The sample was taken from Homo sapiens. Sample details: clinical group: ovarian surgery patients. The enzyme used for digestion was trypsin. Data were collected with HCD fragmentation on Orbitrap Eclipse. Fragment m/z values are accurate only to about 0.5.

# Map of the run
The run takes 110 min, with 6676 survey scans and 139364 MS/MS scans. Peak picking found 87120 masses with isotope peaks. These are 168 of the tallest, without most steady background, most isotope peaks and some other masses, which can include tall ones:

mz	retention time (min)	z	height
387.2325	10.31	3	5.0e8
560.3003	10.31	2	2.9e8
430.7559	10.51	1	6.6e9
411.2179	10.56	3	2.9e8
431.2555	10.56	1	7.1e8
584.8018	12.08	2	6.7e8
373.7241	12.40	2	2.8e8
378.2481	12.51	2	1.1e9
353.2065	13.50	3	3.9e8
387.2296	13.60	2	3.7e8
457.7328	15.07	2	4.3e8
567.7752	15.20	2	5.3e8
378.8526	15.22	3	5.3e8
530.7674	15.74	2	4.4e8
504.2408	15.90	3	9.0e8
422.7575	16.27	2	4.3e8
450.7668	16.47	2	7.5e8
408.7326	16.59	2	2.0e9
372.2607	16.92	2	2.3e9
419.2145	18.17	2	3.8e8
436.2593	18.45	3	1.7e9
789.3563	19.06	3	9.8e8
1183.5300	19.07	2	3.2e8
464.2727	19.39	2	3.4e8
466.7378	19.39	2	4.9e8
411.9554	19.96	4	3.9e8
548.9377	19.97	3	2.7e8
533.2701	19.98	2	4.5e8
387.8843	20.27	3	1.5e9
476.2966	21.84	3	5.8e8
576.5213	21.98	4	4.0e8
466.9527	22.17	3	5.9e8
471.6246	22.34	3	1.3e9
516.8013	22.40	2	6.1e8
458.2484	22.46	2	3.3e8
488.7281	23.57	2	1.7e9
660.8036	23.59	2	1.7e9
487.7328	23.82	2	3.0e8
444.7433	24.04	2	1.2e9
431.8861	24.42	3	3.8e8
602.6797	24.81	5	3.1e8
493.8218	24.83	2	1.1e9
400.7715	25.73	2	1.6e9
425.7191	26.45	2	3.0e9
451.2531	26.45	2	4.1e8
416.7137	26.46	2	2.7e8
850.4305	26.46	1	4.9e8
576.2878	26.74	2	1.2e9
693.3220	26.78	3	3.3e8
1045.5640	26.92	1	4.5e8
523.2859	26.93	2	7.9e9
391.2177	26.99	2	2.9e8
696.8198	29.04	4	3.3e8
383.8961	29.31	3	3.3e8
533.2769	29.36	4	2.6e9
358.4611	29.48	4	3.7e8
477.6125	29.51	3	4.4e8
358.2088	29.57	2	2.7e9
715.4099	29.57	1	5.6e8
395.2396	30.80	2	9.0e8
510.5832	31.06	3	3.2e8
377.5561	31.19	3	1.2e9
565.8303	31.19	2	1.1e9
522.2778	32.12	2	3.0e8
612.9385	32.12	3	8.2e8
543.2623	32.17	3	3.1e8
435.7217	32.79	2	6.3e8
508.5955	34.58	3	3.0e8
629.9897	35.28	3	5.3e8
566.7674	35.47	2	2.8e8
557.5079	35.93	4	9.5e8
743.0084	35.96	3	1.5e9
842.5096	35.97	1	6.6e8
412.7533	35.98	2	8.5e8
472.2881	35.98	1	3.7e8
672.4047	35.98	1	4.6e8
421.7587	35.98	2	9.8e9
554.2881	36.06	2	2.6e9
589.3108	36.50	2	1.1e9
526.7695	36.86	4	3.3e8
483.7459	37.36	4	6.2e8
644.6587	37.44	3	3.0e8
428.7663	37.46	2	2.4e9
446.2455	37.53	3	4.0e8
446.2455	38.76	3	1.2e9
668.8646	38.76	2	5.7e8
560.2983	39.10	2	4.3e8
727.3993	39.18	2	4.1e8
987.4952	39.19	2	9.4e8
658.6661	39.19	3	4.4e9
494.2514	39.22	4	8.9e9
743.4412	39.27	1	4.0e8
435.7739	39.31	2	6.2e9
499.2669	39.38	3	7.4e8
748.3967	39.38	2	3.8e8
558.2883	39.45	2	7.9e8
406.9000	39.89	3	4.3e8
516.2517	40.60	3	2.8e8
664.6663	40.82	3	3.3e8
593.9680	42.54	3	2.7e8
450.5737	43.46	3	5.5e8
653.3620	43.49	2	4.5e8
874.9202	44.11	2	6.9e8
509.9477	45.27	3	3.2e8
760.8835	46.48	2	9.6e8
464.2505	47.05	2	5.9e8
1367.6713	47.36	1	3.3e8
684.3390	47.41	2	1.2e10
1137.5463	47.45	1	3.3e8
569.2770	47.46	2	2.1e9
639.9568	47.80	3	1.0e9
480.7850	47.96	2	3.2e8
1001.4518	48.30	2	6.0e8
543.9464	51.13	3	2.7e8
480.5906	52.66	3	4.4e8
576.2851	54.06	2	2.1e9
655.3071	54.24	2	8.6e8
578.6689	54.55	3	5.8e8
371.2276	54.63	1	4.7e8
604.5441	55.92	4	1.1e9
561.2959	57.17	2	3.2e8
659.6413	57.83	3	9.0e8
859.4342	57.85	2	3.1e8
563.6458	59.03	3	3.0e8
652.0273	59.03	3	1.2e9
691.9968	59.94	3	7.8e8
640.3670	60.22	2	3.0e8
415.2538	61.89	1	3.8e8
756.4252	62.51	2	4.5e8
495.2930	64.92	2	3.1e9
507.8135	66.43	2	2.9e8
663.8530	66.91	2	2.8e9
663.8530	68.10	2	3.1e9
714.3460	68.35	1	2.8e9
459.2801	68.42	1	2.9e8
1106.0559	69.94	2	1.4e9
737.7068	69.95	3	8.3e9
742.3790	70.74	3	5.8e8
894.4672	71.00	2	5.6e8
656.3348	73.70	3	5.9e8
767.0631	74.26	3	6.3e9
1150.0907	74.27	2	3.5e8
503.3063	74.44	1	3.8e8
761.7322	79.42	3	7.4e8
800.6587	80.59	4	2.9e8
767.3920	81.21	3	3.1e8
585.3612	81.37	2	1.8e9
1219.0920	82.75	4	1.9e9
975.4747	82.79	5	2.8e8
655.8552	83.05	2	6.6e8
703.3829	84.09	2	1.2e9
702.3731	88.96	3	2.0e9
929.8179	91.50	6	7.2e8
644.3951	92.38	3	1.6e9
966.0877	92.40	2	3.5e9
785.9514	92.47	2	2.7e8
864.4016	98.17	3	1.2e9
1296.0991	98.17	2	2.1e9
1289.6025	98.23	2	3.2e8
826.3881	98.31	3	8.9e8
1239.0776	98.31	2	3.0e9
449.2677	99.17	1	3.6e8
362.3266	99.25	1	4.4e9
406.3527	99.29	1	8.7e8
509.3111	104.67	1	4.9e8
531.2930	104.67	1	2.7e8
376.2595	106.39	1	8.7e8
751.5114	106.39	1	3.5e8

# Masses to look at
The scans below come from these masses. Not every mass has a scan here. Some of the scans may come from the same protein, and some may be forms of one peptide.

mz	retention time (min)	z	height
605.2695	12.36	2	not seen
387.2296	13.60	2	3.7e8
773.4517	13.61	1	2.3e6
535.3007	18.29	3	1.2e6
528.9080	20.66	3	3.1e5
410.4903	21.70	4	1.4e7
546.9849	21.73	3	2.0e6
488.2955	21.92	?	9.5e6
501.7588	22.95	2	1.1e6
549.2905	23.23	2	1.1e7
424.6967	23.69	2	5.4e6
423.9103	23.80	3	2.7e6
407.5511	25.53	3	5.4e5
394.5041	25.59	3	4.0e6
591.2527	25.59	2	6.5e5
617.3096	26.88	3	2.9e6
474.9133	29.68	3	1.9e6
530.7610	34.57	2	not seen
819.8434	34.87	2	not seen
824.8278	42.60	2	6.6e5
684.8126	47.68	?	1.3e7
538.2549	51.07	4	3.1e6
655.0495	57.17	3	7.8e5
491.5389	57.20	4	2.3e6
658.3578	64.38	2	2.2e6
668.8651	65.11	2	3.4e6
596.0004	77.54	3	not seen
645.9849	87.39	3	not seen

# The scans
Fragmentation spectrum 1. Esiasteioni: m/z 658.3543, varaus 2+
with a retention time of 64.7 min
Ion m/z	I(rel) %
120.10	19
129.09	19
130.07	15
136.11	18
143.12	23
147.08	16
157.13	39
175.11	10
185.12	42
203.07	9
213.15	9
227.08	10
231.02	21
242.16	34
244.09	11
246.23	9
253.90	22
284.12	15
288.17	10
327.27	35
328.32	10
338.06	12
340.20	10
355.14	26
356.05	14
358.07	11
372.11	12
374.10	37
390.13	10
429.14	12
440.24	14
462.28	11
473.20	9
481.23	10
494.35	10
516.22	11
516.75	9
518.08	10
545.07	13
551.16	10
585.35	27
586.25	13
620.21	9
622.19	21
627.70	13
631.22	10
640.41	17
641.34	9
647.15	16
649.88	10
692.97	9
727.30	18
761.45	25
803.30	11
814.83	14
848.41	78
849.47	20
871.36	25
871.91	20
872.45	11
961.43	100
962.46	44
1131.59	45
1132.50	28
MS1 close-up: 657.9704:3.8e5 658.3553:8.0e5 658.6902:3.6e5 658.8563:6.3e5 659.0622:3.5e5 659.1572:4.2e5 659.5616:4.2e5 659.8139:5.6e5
Peak assignments:
ion	m/z
y1 +K	147.08
y3 +GW	390.13
y6 +NQE	761.45
y7 +S	848.41
y8 +L	961.43
y8^2	481.23
y10 +GI	1131.59
b2 +AL	185.12
b3 +G	242.16
b4 +I	355.14
y1-H2O	129.09
a2	157.13
a4	327.27
a5	440.24
y7 M+1	849.47
y8 M+1	962.46
y10 M+1	1132.50
Best hit: ALGILSNQEGWK
Assignment confidence: 99%
Source protein: Steroidogenic acute regulatory protein, mitochondrial (STAR, P49675)

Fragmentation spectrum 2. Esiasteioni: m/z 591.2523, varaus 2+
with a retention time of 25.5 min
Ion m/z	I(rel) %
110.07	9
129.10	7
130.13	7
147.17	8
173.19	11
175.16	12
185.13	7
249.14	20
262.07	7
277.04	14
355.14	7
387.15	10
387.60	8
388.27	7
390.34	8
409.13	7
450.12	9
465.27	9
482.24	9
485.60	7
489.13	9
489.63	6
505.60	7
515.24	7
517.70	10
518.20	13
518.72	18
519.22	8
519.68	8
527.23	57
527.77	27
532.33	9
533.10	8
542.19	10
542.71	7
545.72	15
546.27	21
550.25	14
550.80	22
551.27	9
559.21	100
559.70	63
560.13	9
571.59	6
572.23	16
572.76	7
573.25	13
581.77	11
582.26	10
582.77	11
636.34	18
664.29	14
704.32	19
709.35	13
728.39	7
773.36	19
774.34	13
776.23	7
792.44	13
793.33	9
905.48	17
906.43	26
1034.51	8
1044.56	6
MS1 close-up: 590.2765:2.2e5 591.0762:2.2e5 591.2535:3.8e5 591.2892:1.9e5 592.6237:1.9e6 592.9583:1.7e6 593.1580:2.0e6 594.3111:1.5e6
Peak assignments:
ion	m/z
y1 +R	175.16
y3 +M(ox)Q	450.12
y4 +W	636.34
y5 +H	773.36
y5^2	387.15
y8 +GGF	1034.51
y8^2	517.70
b3 +M(ox)GG	262.07
b4 +F	409.13
b5 +H	546.27
a6	704.32
precursor-H2O^2	582.26
immonium H	110.07
Best hit: M(ox)GGFHWM(ox)QR
Assignment confidence: 99%
Source protein: Transcription elongation factor A protein-like 3 (TCEAL3, Q969E4) (or a close relative)

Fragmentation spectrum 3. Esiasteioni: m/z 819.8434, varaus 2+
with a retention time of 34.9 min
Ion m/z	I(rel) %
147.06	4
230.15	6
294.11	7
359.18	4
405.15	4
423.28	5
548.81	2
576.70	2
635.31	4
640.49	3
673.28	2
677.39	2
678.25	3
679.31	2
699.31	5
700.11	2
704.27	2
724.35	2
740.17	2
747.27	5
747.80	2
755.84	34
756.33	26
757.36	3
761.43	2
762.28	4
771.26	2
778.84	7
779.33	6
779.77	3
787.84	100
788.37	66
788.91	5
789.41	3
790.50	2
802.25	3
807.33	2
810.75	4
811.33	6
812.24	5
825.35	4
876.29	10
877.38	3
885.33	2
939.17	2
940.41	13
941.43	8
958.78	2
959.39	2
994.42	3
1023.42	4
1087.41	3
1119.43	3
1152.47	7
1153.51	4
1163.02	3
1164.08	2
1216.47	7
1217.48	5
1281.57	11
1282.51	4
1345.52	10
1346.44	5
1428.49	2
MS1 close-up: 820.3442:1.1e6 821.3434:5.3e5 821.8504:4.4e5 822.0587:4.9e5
Peak assignments:
ion	m/z
y1 +K	147.06
y2 +M(ox)	294.11
y3 +E	423.28
y5 +FE	699.31
b6	678.25
b7 +F	825.35
b8 +D	940.41
b9 +F	1087.41
b11 +EE	1345.52
b7-H2O	807.33
b8 M+1	941.43
b11 M+1	1346.44
Best hit: RM(ox)TGSEFDFEEM(ox)K
Assignment confidence: 90%
Source protein: Rab GDP dissociation inhibitor beta (GDI2, P50395)

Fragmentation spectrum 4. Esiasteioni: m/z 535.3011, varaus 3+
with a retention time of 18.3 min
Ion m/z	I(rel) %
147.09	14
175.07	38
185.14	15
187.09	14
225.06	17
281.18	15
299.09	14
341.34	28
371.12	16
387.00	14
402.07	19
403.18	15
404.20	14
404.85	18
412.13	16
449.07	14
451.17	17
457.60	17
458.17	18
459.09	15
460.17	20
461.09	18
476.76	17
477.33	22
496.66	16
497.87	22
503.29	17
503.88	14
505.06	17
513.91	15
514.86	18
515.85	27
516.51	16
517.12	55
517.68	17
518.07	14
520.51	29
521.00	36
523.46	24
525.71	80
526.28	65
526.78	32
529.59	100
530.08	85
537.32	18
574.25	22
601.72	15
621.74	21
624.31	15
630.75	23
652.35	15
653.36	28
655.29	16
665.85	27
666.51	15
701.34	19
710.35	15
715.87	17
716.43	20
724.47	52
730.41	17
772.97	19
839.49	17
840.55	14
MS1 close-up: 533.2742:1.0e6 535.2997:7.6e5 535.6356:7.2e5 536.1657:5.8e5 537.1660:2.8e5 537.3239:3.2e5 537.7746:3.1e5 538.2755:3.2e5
Peak assignments:
ion	m/z
y1 +R	175.07
y5	574.25
y9^2	523.46
y13^2	724.47
b4	458.17
b9^2	515.85
b12^2 +QTA	665.85
y7^2 or b7^2	402.07
y11^2 or b11^2	630.75
precursor-H2O^3	529.59
Best hit: RSTITSREVQTAVR
Assignment confidence: 95%
Source protein: Histone H2B type 3-B (H2BC26, Q8N257)

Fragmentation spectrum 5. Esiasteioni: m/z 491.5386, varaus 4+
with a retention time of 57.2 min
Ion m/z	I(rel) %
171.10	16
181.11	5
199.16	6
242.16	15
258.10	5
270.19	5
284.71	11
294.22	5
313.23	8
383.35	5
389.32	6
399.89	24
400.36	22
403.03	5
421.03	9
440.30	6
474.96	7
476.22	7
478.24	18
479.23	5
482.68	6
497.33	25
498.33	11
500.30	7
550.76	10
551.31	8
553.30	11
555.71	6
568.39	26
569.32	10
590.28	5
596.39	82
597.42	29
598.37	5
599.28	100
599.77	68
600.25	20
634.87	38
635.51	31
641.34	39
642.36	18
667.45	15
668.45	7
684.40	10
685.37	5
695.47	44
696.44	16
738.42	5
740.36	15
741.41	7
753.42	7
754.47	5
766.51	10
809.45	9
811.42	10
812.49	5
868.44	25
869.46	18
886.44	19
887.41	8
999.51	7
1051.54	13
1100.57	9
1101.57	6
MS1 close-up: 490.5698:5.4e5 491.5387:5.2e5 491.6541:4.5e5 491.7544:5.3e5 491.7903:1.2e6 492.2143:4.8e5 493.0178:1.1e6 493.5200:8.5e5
Peak assignments:
ion	m/z
y3 +LEK	389.32
y7	886.44
y8 +L	999.51
y8^2	500.30
y9 +T	1100.57
y9^2	550.76
y10^2 +P	599.28
y11^2 +A	634.87
y12^2 +V	684.40
b2 +LR	270.19
b4 +VA	440.30
b5 +G	497.33
b6 +V	596.39
b7 +V	695.47
b8 +A	766.51
y2-H2O	258.10
y7-H2O	868.44
y14-H2O^2	753.42
a2	242.16
a6	568.39
a7	667.45
b5 M+1	498.33
b6 M+1	597.42
b7 M+1	696.44
y7 M+1	887.41
y9 M+1	1101.57
Best hit: LRVAGVVAPTLPREDLEK
Assignment confidence: 99%
Source protein: ATP-dependent DNA helicase Q1 (RECQL, P46063)

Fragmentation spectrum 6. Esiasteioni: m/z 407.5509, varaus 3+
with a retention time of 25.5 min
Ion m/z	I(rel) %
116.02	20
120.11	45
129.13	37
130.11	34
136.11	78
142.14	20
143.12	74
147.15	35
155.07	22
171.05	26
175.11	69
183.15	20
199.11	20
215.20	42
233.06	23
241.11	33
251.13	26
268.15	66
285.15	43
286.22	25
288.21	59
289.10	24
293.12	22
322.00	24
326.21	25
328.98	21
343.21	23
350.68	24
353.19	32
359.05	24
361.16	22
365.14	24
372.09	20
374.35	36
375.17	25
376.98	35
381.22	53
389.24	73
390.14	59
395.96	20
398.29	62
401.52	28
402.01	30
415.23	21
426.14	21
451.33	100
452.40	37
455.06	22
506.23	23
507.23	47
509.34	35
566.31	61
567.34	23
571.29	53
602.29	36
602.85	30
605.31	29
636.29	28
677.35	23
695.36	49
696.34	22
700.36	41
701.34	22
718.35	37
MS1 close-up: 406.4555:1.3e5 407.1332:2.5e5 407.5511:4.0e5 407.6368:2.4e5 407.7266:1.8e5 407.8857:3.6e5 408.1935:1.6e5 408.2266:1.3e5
Peak assignments:
ion	m/z
y1 +R	175.11
y2 +L	288.21
y3 +Y	451.33
y4 +D	566.31
y5 +E	695.36
b2 +QR	285.15
b2^2	143.12
b3 +I	398.29
y5-H2O	677.35
immonium Y	136.11
y3 M+1	452.40
y4 M+1	567.34
y5 M+1	696.34
Best hit: QRIQEDYLR
Assignment confidence: 99%
Source protein: CCA tRNA nucleotidyltransferase 1, mitochondrial (TRNT1, Q96Q11)

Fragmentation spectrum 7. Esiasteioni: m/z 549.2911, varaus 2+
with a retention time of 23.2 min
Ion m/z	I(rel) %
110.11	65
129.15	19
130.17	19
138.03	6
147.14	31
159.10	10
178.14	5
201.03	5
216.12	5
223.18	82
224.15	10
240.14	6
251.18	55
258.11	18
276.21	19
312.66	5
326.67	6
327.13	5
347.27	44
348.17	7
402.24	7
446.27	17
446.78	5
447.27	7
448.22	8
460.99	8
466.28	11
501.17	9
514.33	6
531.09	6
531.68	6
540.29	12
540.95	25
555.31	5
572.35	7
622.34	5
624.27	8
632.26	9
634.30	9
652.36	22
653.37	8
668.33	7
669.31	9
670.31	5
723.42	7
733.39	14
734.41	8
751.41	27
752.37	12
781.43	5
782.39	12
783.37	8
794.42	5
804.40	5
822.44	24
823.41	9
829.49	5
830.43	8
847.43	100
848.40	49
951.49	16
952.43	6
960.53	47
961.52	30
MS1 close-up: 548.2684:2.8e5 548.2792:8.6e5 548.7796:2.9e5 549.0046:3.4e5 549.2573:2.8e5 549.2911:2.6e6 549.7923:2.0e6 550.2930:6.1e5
Peak assignments:
ion	m/z
y1 +K	147.14
y2 +E	276.21
y3 +A	347.27
y4 +V	446.27
y5 +W	632.26
y6 +T	733.39
y7 +N	847.43
y8 +I	960.53
b2 +HI	251.18
b4 +NT	466.28
b5 +W	652.36
b6 +V	751.41
b7 +A	822.44
b8 +E	951.49
y1-H2O	129.15
y2-H2O	258.11
y7-H2O	829.49
y7-NH3	830.43
b4-H2O	448.22
b5-H2O	634.30
b7-H2O	804.40
a2	223.18
a6	723.42
a7	794.42
precursor-H2O^2	540.29
immonium W	159.10
b5 M+1	653.37
b6 M+1	752.37
b7 M+1	823.41
y7 M+1	848.40
b8 M+1	952.43
y8 M+1	961.52
Best hit: HINTWVAEK
Assignment confidence: 99%
Source protein: Serpin B6 (SERPINB6, P35237)

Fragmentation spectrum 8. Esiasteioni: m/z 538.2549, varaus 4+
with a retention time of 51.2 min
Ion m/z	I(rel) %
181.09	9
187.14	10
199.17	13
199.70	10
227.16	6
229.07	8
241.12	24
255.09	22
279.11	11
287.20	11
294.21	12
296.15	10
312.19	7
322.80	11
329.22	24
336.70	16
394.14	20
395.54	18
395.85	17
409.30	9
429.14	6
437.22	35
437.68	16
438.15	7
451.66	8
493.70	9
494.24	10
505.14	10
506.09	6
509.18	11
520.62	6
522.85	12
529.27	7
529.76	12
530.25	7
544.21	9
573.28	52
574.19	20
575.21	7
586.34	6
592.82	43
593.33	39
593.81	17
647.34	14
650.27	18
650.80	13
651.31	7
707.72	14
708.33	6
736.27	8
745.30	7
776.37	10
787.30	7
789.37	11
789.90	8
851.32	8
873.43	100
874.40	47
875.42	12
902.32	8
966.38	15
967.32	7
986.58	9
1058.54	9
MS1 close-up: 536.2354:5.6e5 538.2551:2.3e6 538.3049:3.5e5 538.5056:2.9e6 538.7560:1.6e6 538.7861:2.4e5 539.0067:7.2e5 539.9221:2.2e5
Peak assignments:
ion	m/z
y5	647.34
y6 +E	776.37
y7 +P	873.43
y7^2	437.22
y8 +L	986.58
y9^2 +T	544.21
y10^2 +P	592.82
y10^3	395.85
y11^2 +D	650.27
y12^2 +D	707.72
y13^2 +Y	789.37
b3 +DRG	329.22
b5 +PM(ox)	573.28
b5^2	287.20
b6 +Y	736.27
b7 +D	851.32
b8 +D	966.38
b2-NH3	255.09
b3-NH3	312.19
b5 M+1	574.19
y7 M+1	874.40
b8 M+1	967.32
Best hit: DRGPM(ox)YDDPTLPEGWTRK
Assignment confidence: 99%
Source protein: Methyl-CpG-binding protein 2 (MECP2, P51608)

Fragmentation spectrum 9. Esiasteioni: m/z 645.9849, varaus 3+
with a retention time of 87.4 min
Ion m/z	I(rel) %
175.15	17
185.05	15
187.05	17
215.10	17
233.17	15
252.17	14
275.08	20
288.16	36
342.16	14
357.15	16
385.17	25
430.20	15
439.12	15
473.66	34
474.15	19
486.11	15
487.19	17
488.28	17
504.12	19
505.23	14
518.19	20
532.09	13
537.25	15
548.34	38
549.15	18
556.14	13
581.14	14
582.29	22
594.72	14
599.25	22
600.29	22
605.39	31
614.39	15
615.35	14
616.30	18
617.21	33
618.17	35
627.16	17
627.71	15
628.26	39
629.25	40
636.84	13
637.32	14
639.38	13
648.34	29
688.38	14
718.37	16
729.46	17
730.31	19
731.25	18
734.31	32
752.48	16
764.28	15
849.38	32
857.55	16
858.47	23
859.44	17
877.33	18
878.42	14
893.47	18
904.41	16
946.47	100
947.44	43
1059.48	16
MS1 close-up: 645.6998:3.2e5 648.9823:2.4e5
Peak assignments:
ion	m/z
y1 +R	175.15
y2 +L	288.16
y5 +TTD	605.39
y6 +E	734.31
y7 +D	849.38
y8 +P	946.47
y8^2	473.66
y9 +L	1059.48
y15^2	904.41
b3 +ELN	357.15
b4 +M(ox)	504.12
b5 +I	617.21
b6 +I	730.31
b7 +M(ox)	877.33
y3-H2O	385.17
b4-H2O	486.11
b5-H2O	599.25
a2	215.10
y8 M+1	947.44
Best hit: ELNM(ox)IIM(ox)LPDETTDLR
Assignment confidence: 99%
Source protein: Serpin B6 (SERPINB6, P35237)

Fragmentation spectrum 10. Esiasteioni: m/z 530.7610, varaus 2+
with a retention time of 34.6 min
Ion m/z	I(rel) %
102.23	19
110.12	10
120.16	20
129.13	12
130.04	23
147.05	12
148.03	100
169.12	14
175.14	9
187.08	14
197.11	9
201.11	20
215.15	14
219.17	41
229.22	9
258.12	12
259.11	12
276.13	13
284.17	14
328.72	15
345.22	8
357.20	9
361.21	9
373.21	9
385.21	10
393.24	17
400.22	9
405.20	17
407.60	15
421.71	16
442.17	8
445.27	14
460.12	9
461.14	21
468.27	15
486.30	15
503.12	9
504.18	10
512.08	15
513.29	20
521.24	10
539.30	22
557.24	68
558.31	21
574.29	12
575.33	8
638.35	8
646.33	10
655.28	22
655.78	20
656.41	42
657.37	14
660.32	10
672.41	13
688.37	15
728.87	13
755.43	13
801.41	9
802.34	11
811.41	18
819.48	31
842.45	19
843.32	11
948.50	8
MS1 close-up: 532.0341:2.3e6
Peak assignments:
ion	m/z
y1 +E	148.03
y2 +A	219.17
y3 +G	276.13
y4 +E	405.20
y5 +V	504.18
y6 +A	575.33
b2 +PV	197.11
b3 +S	284.17
b4 +T	385.21
b5 +T	486.30
b6 +A	557.24
b7 +V	656.41
b9 +EG	842.45
y1-H2O	130.04
y2-H2O	201.11
y3-H2O	258.12
b5-H2O	468.27
b6-H2O	539.30
b7-H2O	638.35
a2	169.12
a4	357.20
b6 M+1	558.31
b7 M+1	657.37
b9 M+1	843.32
Best hit: PVSTTAVEGAE
Assignment confidence: 99%
Source protein: 26S proteasome non-ATPase regulatory subunit 5 (PSMD5, Q16401)

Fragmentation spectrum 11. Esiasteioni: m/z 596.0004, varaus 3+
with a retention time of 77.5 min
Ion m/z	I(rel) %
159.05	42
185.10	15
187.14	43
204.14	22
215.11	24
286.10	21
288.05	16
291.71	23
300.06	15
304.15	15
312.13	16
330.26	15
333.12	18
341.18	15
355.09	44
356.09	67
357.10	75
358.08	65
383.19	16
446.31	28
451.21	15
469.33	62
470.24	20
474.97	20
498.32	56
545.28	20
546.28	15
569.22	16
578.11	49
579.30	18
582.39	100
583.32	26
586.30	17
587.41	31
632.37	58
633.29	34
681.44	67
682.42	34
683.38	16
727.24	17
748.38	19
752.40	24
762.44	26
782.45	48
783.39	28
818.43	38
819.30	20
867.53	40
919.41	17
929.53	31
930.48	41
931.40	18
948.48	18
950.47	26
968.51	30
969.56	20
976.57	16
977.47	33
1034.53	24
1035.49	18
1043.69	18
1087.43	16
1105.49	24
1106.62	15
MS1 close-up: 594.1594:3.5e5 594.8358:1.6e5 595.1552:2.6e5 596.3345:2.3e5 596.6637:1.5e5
Peak assignments:
ion	m/z
y2 +GK	204.14
y3 +E	333.12
y4 +L	446.31
y5 +V	545.28
y6 +S	632.37
y7 +W	818.43
y8 +T	919.41
y9 +D	1034.53
y10 +A	1105.49
b3 +RAQ	356.09
b4 +I	469.33
b5 +L	582.39
b5^2	291.71
b6 +V	681.44
b6^2	341.18
b7 +A	752.40
b8 +D	867.53
b9 +T	968.51
b10^2 +W	578.11
y2-NH3	187.14
b4-H2O or y8-H2O^2	451.21
immonium W	159.05
b4 M+1	470.24
b5 M+1	583.32
b6 M+1	682.42
y7 M+1	819.30
b9 M+1	969.56
y9 M+1	1035.49
y10 M+1	1106.62
Best hit: RAQILVADTWSVLEGK
Assignment confidence: 99%
Source protein: Queuosine 5'-phosphate N-glycosylase/hydrolase (QNG1, Q5T6V5)

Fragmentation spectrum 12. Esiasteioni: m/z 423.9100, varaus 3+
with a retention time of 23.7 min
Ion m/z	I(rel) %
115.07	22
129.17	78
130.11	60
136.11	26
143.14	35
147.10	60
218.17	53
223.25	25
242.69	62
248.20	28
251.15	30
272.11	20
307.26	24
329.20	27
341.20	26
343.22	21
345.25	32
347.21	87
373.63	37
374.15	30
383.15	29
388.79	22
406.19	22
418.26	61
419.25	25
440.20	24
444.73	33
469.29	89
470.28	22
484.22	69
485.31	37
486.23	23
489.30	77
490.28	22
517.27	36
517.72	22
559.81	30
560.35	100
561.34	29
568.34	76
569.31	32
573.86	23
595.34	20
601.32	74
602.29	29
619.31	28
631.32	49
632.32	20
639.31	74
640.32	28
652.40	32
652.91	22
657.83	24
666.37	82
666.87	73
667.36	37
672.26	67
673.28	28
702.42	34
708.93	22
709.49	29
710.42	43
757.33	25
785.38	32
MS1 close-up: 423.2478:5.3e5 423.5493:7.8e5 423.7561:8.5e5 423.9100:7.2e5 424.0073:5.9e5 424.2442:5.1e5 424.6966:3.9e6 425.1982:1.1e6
Peak assignments:
ion	m/z
y1 +K	147.10
y2 +A	218.17
y3 +E	347.21
y4 +A	418.26
y5 +A	489.30
y6 +A	560.35
y7 +A	631.32
y8 +A	702.42
b5	469.29
b6 +V	568.34
b7 +A	639.31
b8 +A	710.42
y3-H2O	329.20
b5 M+1	470.28
y5 M+1	490.28
y6 M+1	561.34
b6 M+1	569.31
y7 M+1	632.32
b7 M+1	640.32
Best hit: KPGSVVAAAAAEAK
Assignment confidence: 99%
Source protein: Methyl-CpG-binding protein 2 (MECP2, P51608)

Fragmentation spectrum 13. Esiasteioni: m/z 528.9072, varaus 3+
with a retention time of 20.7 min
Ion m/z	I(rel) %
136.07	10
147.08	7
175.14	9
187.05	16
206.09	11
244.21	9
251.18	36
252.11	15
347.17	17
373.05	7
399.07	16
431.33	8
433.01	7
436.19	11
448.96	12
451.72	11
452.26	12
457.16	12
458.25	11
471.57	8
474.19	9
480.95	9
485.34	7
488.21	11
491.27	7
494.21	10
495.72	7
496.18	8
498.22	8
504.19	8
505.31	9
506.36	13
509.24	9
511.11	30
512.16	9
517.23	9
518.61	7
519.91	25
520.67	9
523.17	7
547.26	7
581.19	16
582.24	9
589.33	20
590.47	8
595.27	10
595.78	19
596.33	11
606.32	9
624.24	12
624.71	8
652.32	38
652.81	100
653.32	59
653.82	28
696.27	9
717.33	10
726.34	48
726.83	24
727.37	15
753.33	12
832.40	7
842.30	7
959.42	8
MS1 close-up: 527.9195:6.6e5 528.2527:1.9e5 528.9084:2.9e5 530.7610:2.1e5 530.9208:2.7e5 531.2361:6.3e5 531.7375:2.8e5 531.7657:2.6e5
Peak assignments:
ion	m/z
y1 +R	175.14
y3 +AT	347.17
y4 +M(ox)	494.21
y5 +S	581.19
y6 +D	696.27
y7 +G	753.33
b4	474.19
b5 +D	589.33
b6 +Q	717.33
b7 +D	832.40
y10-H2O^2	547.26
b4-NH3	457.16
precursor-H2O^3	523.17
b5 M+1	590.47
Best hit: FRVADQDGDSM(ox)ATR
Assignment confidence: 90%
Source protein: Reticulocalbin-3 (RCN3, Q96D15)

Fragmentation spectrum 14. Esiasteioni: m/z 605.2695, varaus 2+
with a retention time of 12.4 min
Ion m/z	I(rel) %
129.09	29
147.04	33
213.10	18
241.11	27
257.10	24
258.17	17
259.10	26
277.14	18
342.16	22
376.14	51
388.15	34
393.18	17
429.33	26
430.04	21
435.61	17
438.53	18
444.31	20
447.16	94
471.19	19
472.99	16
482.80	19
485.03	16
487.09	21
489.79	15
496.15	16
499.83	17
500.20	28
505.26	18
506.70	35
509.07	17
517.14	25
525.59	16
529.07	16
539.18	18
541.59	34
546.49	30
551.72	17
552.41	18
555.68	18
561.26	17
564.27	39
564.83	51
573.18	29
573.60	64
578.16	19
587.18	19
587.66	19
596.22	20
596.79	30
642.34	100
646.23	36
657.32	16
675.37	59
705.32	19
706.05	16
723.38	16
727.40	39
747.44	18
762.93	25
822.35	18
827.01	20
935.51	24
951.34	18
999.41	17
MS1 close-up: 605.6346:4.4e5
Peak assignments:
ion	m/z
y1 +K	147.04
y3 +TQ	376.14
y4 +A	447.16
y5 +V	546.49
y6 +E	675.37
y7 +M(ox)	822.35
y8 +E	951.34
b2 +EE	259.10
b3 +E	388.15
b8	935.51
y1-H2O	129.09
y2-H2O	257.10
y4-H2O	429.33
y6-H2O	657.32
b2-H2O	241.11
b4-H2O	517.14
b5-H2O	646.23
precursor-H2O^2	596.22
Best hit: EEEM(ox)EVATQK
Assignment confidence: 99%
Source protein: Serine/threonine-protein kinase MRCK beta (CDC42BPB, Q9Y5S2)

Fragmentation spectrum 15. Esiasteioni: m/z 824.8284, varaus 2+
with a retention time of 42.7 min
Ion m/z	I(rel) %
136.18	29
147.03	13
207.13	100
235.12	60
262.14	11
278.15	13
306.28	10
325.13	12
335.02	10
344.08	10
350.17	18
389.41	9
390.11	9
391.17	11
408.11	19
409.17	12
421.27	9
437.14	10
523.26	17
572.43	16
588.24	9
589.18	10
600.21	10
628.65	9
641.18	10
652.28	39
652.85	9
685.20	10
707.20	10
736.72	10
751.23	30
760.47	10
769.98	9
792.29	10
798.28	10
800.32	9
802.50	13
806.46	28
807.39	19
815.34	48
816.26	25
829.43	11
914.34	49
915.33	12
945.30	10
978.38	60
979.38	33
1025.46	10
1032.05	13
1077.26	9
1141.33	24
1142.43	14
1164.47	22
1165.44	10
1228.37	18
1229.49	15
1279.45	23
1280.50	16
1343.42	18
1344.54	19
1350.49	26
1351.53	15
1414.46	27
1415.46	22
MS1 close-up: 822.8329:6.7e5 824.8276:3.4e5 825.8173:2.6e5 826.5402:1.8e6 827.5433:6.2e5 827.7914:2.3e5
Peak assignments:
ion	m/z
y1 +K	147.03
y4 +GGM(ox)	408.11
y5 +D	523.26
y6 +E	652.28
y7 +Y	815.34
y8 +Y	978.38
y9 +Y	1141.33
y10 +S	1228.37
y11 +D	1343.42
y12 +A	1414.46
b2 +AY	235.12
b3 +A	306.28
b4 +D	421.27
y4-H2O	390.11
y4-NH3	391.17
y7-NH3	798.28
a2	207.13
a3	278.15
immonium Y	136.18
y7 M+1	816.26
y8 M+1	979.38
y9 M+1	1142.43
y10 M+1	1229.49
y11 M+1	1344.54
y12 M+1	1415.46
Best hit: AYADSYYYEDGGM(ox)K
Assignment confidence: 99%
Source protein: Coiled-coil domain-containing protein 50 (CCDC50, Q8IVM0)

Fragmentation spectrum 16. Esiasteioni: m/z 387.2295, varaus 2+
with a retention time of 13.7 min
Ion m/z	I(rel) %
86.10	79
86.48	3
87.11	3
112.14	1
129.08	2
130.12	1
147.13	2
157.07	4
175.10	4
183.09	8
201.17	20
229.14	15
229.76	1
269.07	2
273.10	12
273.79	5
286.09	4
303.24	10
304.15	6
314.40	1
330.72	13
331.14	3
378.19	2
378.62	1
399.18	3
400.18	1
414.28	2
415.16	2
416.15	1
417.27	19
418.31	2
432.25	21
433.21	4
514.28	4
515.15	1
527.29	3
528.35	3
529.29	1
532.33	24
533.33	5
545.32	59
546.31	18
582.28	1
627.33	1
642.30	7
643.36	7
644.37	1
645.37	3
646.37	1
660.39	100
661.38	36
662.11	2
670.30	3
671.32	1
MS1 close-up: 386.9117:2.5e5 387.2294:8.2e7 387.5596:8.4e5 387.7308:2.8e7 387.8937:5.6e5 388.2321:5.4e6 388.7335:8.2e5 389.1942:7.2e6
Peak assignments:
ion	m/z
y1 +K	147.13
y5	545.32
y5^2	273.10
y6 +D	660.39
y6^2	330.72
b2 +LD	229.14
b3 +G	286.09
y1-H2O	129.08
y5-H2O	527.29
y6-H2O	642.30
y6-NH3	643.36
a2	201.17
precursor-H2O^2	378.19
y5 M+1	546.31
y6-NH3 M+1	644.37
y6 M+1	661.38
Best hit: LDGKNVK
Assignment confidence: 95%
Source protein: Mitochondrial import receptor subunit TOM34 (TOMM34, Q15785)

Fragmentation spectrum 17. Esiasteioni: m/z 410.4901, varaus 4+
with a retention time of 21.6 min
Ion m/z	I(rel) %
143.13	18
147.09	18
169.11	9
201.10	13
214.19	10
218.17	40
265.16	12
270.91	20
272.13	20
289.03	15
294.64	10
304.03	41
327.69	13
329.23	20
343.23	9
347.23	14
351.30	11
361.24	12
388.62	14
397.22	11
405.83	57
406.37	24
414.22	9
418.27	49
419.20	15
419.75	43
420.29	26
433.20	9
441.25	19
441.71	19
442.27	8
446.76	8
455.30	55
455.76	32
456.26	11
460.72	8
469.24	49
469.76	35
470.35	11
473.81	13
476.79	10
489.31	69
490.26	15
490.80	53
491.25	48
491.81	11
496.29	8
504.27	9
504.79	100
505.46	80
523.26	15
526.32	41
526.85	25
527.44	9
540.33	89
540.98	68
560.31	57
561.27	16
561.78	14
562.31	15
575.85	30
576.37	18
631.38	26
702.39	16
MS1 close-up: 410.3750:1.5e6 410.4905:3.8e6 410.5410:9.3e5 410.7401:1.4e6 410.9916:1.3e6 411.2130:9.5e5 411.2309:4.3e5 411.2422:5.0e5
Compared with scan 12, this peptide measures about 369.22 Da heavier. The peaks in common include that scan's y1, y2, y3, y4, y5, y6, y7 and y8.
Peak assignments:
ion	m/z
y1 +K	147.09
y2 +A	218.17
y3 +E	347.23
y4 +A	418.27
y5 +A	489.31
y6 +A	560.31
y7 +A	631.38
y8 +A	702.39
b2 +RG	214.19
b8^2	419.75
b9^2 +V	469.24
b10^2 +A	504.79
b11^2 +A	540.33
b12^2 +A	575.85
y3-H2O	329.23
precursor-H2O^4	406.37
y4 M+1	419.20
y5 M+1	490.26
y6 M+1	561.27
Best hit: RGRKPGSVVAAAAAEAK
Assignment confidence: 99%
Source protein: Methyl-CpG-binding protein 2 (MECP2, P51608)

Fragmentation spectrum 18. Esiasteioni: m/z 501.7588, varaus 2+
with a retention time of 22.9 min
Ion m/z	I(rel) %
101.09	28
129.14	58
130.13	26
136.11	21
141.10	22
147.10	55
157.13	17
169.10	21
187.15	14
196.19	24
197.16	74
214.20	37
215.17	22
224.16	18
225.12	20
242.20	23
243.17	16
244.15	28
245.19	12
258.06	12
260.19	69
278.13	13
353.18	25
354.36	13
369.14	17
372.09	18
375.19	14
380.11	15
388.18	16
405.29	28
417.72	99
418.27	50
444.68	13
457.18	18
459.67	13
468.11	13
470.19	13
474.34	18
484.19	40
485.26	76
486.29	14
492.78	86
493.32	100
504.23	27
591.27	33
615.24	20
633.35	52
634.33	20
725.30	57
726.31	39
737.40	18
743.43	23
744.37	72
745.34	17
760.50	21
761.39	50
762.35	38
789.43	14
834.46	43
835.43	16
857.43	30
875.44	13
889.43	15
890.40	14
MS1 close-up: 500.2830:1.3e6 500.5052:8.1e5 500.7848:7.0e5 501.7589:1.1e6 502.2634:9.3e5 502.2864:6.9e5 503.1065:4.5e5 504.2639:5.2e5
Peak assignments:
ion	m/z
y1 +K	147.10
y2 +L	260.19
y3 +D	375.19
y4 +E	504.23
y5 +E	633.35
y6 +Q	761.39
y1-H2O	129.14
y5-H2O	615.24
y7-NH3	857.43
b2-H2O	224.16
b2-NH3	225.12
b3-NH3	353.18
b6-H2O	725.30
a1	101.09
a2	214.20
b2 or y2-H2O	242.20
b6 or y6-H2O	743.43
precursor-H2O^2	492.78
y5 M+1	634.33
Best hit: QLQEEDLK
Assignment confidence: 99%
Source protein: Coiled-coil domain-containing protein 50 (CCDC50, Q8IVM0) (or a close relative)

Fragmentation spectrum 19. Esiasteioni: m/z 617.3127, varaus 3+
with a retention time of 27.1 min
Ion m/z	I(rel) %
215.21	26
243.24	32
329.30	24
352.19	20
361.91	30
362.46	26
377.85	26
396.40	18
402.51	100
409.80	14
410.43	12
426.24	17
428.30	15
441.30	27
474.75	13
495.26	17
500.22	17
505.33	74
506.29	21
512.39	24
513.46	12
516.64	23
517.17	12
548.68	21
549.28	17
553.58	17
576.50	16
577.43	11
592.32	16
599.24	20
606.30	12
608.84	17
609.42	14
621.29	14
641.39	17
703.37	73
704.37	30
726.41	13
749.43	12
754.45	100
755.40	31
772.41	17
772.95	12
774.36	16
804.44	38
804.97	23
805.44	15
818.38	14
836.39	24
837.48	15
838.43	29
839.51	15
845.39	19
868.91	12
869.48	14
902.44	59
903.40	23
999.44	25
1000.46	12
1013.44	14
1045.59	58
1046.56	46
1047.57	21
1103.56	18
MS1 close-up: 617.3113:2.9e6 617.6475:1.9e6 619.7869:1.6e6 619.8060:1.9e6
Peak assignments:
ion	m/z
y4	505.33
y8	902.44
y9 +P	999.44
y9^2	500.22
y14^2	804.44
y15^2 +E	868.91
b2 +IE	243.24
b6	754.45
b6^2	377.85
b7^2 +P	426.24
b8^2 +P	474.75
b9 +P	1045.59
a2	215.21
a6	726.41
y4 M+1	506.29
b6 M+1	755.40
y8 M+1	903.40
y9 M+1	1000.46
b9 M+1	1046.56
Best hit: IELQRNPPPNADPNM(ox)K
Assignment confidence: 90%
Source protein: Far upstream element-binding protein 1 (FUBP1, Q96AE4)

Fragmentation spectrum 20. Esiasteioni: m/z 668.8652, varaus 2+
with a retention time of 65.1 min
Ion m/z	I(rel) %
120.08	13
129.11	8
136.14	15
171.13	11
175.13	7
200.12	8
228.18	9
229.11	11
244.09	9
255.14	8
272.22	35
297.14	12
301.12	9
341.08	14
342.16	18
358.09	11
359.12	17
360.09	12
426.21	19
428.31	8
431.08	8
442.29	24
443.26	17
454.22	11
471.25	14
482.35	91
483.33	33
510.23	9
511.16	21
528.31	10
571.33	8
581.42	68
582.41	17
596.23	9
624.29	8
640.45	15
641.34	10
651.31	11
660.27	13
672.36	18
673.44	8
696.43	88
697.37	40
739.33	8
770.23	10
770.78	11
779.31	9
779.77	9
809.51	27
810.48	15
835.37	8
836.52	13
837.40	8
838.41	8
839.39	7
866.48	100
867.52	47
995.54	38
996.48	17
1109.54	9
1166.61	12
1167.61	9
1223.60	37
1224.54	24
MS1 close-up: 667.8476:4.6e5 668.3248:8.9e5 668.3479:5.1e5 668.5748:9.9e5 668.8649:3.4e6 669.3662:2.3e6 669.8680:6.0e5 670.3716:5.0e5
Peak assignments:
ion	m/z
y1 +R	175.13
y2 +P	272.22
y4 +PI	482.35
y5 +V	581.42
y6 +D	696.43
y7 +I	809.51
y8 +G	866.48
y9 +E	995.54
y10 +N	1109.54
y11 +G	1166.61
y12 +G	1223.60
b2 +IG	171.13
b3 +G	228.18
b4 +N	342.16
b5 +E	471.25
b6 +G	528.31
y2-NH3	255.14
b5-NH3	454.22
b6-H2O	510.23
b6-NH3	511.16
b7-NH3	624.29
b8-NH3	739.33
b9-NH3	838.41
a3	200.12
y4 M+1	483.33
y5 M+1	582.41
y6 M+1	697.37
y7 M+1	810.48
y8 M+1	867.52
y9 M+1	996.48
y11 M+1	1167.61
y12 M+1	1224.54
Best hit: IGGNEGIDVPIPR
Assignment confidence: 99%
Source protein: Far upstream element-binding protein 1 (FUBP1, Q96AE4)

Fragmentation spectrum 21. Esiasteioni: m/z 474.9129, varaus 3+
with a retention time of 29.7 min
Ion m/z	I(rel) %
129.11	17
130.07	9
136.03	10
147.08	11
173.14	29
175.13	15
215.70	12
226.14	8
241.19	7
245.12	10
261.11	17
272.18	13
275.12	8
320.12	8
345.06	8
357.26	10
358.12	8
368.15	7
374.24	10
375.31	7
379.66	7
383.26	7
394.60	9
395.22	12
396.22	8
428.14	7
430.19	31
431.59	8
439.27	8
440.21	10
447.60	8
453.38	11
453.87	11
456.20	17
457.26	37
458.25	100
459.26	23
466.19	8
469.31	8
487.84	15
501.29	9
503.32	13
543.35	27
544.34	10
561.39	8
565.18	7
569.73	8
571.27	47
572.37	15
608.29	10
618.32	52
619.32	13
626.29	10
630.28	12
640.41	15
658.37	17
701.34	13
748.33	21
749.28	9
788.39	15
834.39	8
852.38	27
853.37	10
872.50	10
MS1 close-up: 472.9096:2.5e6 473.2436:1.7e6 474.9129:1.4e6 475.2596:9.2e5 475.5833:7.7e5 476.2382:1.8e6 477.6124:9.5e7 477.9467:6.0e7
Peak assignments:
ion	m/z
y1 +K	147.08
y2 +N	261.11
y3 +I	374.24
y4 +E	503.32
y5 +D	618.32
y6^2 +M(ox)	383.26
y7 +S	852.38
b3^2 +TRS	173.14
b4 +L	458.25
b5 +I	571.27
b6 +S	658.37
y1-H2O	129.11
y6-NH3	748.33
y7-H2O	834.39
b2-NH3	241.19
b4-H2O	440.21
b6-H2O	640.41
a5	543.35
b4 M+1	459.26
b5 M+1	572.37
y5 M+1	619.32
y6-NH3 M+1	749.28
y7 M+1	853.37
Best hit: TRSLISM(ox)DEINK
Assignment confidence: 99%
Source protein: Translin-associated protein X (TSNAX, Q99598)

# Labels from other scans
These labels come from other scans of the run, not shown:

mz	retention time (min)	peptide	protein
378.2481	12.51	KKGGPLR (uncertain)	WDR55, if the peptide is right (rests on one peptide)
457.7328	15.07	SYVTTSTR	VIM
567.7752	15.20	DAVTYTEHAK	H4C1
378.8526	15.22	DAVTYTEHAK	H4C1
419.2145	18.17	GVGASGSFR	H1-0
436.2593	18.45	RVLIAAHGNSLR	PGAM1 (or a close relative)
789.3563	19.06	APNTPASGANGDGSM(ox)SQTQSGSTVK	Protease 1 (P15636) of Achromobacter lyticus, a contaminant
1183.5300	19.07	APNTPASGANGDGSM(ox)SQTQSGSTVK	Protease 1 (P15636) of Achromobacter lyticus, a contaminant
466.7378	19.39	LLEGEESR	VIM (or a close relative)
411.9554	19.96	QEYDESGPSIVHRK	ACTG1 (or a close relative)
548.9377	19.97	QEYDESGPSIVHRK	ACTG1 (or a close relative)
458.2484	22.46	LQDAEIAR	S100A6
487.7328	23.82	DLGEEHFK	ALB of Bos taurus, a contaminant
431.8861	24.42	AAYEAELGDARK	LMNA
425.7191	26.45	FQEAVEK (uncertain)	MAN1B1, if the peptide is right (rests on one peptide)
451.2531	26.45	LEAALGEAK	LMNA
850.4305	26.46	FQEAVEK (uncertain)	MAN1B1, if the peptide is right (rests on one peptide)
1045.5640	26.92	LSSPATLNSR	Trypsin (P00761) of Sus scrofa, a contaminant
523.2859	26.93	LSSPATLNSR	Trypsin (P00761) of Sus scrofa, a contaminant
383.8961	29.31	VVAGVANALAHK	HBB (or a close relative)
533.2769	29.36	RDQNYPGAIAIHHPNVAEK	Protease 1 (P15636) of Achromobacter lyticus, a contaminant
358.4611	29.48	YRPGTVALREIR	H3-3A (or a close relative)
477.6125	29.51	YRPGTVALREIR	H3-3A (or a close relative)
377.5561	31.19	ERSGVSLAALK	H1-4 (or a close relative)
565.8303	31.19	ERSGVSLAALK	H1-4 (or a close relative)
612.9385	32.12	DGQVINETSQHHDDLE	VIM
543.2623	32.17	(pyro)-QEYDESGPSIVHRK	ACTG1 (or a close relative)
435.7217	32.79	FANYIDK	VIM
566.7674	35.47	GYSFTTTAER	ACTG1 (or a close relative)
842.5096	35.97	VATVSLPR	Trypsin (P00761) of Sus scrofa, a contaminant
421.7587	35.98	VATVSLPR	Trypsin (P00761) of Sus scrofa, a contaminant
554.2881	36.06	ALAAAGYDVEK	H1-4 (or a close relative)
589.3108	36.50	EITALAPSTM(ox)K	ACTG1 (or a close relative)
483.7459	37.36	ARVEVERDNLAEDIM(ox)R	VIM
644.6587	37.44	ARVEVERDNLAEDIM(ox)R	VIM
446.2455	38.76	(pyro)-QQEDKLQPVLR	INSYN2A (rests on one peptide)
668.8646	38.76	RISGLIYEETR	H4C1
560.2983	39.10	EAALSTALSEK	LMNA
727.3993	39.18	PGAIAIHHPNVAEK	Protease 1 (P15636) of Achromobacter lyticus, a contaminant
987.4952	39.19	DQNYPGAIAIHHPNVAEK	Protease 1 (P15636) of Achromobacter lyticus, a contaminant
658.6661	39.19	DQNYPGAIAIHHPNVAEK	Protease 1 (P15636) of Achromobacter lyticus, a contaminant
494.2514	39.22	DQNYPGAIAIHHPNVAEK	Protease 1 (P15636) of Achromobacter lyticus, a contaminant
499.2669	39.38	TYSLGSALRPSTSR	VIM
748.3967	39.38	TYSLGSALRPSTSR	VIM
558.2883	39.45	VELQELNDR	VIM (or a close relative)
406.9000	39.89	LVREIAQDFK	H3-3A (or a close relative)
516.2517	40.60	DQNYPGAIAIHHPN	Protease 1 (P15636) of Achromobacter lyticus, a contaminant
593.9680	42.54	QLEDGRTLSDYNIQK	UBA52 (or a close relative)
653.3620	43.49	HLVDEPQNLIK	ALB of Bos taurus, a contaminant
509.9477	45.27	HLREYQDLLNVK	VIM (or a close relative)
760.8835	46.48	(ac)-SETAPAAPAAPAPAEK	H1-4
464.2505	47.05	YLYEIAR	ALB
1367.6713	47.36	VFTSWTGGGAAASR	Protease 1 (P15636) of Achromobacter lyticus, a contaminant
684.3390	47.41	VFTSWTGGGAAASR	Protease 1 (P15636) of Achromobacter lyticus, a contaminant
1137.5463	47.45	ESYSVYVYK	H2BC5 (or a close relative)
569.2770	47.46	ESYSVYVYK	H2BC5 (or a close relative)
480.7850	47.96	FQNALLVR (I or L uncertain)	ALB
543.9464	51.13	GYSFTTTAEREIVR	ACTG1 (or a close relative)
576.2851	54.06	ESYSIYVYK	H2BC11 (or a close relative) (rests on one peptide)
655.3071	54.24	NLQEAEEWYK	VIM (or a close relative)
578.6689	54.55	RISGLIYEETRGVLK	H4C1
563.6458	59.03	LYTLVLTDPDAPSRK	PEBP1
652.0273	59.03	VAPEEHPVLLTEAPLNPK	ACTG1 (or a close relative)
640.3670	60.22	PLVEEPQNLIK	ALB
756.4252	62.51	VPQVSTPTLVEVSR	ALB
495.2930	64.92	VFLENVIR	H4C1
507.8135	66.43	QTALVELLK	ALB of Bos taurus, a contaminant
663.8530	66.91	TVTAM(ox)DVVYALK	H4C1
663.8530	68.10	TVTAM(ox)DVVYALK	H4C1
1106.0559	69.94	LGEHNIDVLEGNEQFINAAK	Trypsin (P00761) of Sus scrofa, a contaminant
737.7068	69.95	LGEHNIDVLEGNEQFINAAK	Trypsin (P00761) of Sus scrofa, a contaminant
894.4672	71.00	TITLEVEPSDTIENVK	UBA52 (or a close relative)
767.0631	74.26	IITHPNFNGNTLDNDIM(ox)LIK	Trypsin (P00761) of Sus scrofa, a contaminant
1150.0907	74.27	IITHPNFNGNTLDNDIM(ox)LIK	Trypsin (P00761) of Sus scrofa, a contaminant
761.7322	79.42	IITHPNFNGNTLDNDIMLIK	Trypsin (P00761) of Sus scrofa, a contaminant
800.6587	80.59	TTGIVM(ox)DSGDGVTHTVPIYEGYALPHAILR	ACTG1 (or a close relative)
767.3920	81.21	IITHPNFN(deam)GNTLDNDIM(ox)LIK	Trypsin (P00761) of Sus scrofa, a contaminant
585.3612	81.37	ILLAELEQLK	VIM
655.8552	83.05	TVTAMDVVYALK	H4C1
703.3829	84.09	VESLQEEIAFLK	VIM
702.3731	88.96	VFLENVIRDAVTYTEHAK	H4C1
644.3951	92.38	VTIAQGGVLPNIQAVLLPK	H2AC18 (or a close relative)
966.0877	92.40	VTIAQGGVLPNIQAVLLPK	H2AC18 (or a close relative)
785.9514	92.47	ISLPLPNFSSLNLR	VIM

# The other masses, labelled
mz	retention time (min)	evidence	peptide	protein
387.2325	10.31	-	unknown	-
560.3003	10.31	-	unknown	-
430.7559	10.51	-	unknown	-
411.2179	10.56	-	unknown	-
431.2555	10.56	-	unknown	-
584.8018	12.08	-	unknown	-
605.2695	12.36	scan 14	EEEM(ox)EVATQK	CDC42BPB
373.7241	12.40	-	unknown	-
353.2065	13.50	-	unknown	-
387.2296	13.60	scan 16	LDGKNVK	TOMM34
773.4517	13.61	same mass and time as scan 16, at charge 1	LDGKNVK	TOMM34
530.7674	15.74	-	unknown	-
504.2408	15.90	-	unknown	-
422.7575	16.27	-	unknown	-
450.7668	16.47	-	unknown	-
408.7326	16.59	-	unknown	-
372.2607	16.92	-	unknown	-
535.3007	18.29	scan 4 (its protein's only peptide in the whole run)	RSTITSREVQTAVR	H2BC26 (rests on one peptide)
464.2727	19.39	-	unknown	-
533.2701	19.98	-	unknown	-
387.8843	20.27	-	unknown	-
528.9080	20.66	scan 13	FRVADQDGDSM(ox)ATR	RCN3
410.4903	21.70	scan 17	RGRKPGSVVAAAAAEAK	MECP2
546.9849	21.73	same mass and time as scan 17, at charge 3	RGRKPGSVVAAAAAEAK	MECP2
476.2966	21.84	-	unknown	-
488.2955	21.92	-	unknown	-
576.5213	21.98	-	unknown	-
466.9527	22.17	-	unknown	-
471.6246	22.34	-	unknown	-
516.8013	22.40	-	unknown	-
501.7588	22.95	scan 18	QLQEEDLK	CCDC50 (or a close relative)
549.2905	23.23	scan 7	HINTWVAEK	SERPINB6
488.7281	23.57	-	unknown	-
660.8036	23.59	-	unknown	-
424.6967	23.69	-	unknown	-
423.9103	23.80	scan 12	KPGSVVAAAAAEAK	MECP2
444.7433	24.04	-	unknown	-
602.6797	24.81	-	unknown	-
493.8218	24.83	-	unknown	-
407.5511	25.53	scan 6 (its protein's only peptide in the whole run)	QRIQEDYLR	TRNT1 (rests on one peptide)
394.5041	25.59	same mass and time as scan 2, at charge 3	M(ox)GGFHWM(ox)QR	TCEAL3 (or a close relative)
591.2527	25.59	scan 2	M(ox)GGFHWM(ox)QR	TCEAL3 (or a close relative)
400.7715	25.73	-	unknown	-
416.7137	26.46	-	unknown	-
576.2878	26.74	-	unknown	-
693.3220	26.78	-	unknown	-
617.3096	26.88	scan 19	IELQRNPPPNADPNM(ox)K	FUBP1
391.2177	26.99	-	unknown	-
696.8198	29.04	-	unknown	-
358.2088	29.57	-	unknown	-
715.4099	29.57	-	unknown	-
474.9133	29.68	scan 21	TRSLISM(ox)DEINK	TSNAX
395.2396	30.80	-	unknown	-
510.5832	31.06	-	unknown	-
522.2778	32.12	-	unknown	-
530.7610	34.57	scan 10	PVSTTAVEGAE	PSMD5
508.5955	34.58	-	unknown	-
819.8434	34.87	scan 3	RM(ox)TGSEFDFEEM(ox)K	GDI2
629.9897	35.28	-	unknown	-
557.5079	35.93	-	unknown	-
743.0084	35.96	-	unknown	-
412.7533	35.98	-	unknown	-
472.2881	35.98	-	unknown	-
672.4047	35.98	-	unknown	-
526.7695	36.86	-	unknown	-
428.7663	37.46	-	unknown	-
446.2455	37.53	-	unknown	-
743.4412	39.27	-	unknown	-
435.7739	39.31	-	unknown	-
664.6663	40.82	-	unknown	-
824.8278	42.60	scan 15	AYADSYYYEDGGM(ox)K	CCDC50
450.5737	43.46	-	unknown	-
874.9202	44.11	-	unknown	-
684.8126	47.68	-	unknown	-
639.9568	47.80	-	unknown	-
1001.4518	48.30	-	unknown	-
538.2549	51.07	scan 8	DRGPM(ox)YDDPTLPEGWTRK	MECP2
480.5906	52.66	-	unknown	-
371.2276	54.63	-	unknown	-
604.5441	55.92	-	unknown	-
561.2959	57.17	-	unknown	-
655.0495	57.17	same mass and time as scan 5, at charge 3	LRVAGVVAPTLPREDLEK	RECQL
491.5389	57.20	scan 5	LRVAGVVAPTLPREDLEK	RECQL
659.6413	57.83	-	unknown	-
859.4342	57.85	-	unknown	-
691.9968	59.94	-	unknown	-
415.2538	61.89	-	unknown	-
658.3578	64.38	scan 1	ALGILSNQEGWK	STAR
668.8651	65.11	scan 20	IGGNEGIDVPIPR	FUBP1
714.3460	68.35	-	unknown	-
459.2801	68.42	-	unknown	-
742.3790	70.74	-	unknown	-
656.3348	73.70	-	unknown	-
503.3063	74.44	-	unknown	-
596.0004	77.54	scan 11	RAQILVADTWSVLEGK	QNG1
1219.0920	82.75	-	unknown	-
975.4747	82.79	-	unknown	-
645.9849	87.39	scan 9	ELNM(ox)IIM(ox)LPDETTDLR	SERPINB6
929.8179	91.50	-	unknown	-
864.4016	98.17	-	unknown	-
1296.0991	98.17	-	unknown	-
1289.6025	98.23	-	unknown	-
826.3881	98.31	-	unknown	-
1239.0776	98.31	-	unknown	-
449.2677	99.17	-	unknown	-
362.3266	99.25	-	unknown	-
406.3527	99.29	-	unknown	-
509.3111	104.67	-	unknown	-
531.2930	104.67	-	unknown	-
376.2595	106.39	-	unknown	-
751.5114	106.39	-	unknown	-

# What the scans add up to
- Scans 7 and 9: 2 peptides of Serpin B6 (SERPINB6, P35237). These scans cover residues 133-141 and 227-242 of its 376 residues.
- Scans 8, 12 and 17: 3 peptides of Methyl-CpG-binding protein 2 (MECP2, P51608). These scans cover residues 90-107 and 268-284 of its 486 residues.
- Scans 15 and 18: 2 peptides of Coiled-coil domain-containing protein 50 (CCDC50, Q8IVM0). These scans cover residues 61-68 and 139-152 of its 306 residues. 1 of the peptides could also come from a close relative.
- Scans 19 and 20: 2 peptides of Far upstream element-binding protein 1 (FUBP1, Q96AE4). These scans cover residues 272-284 and 410-425 of its 644 residues.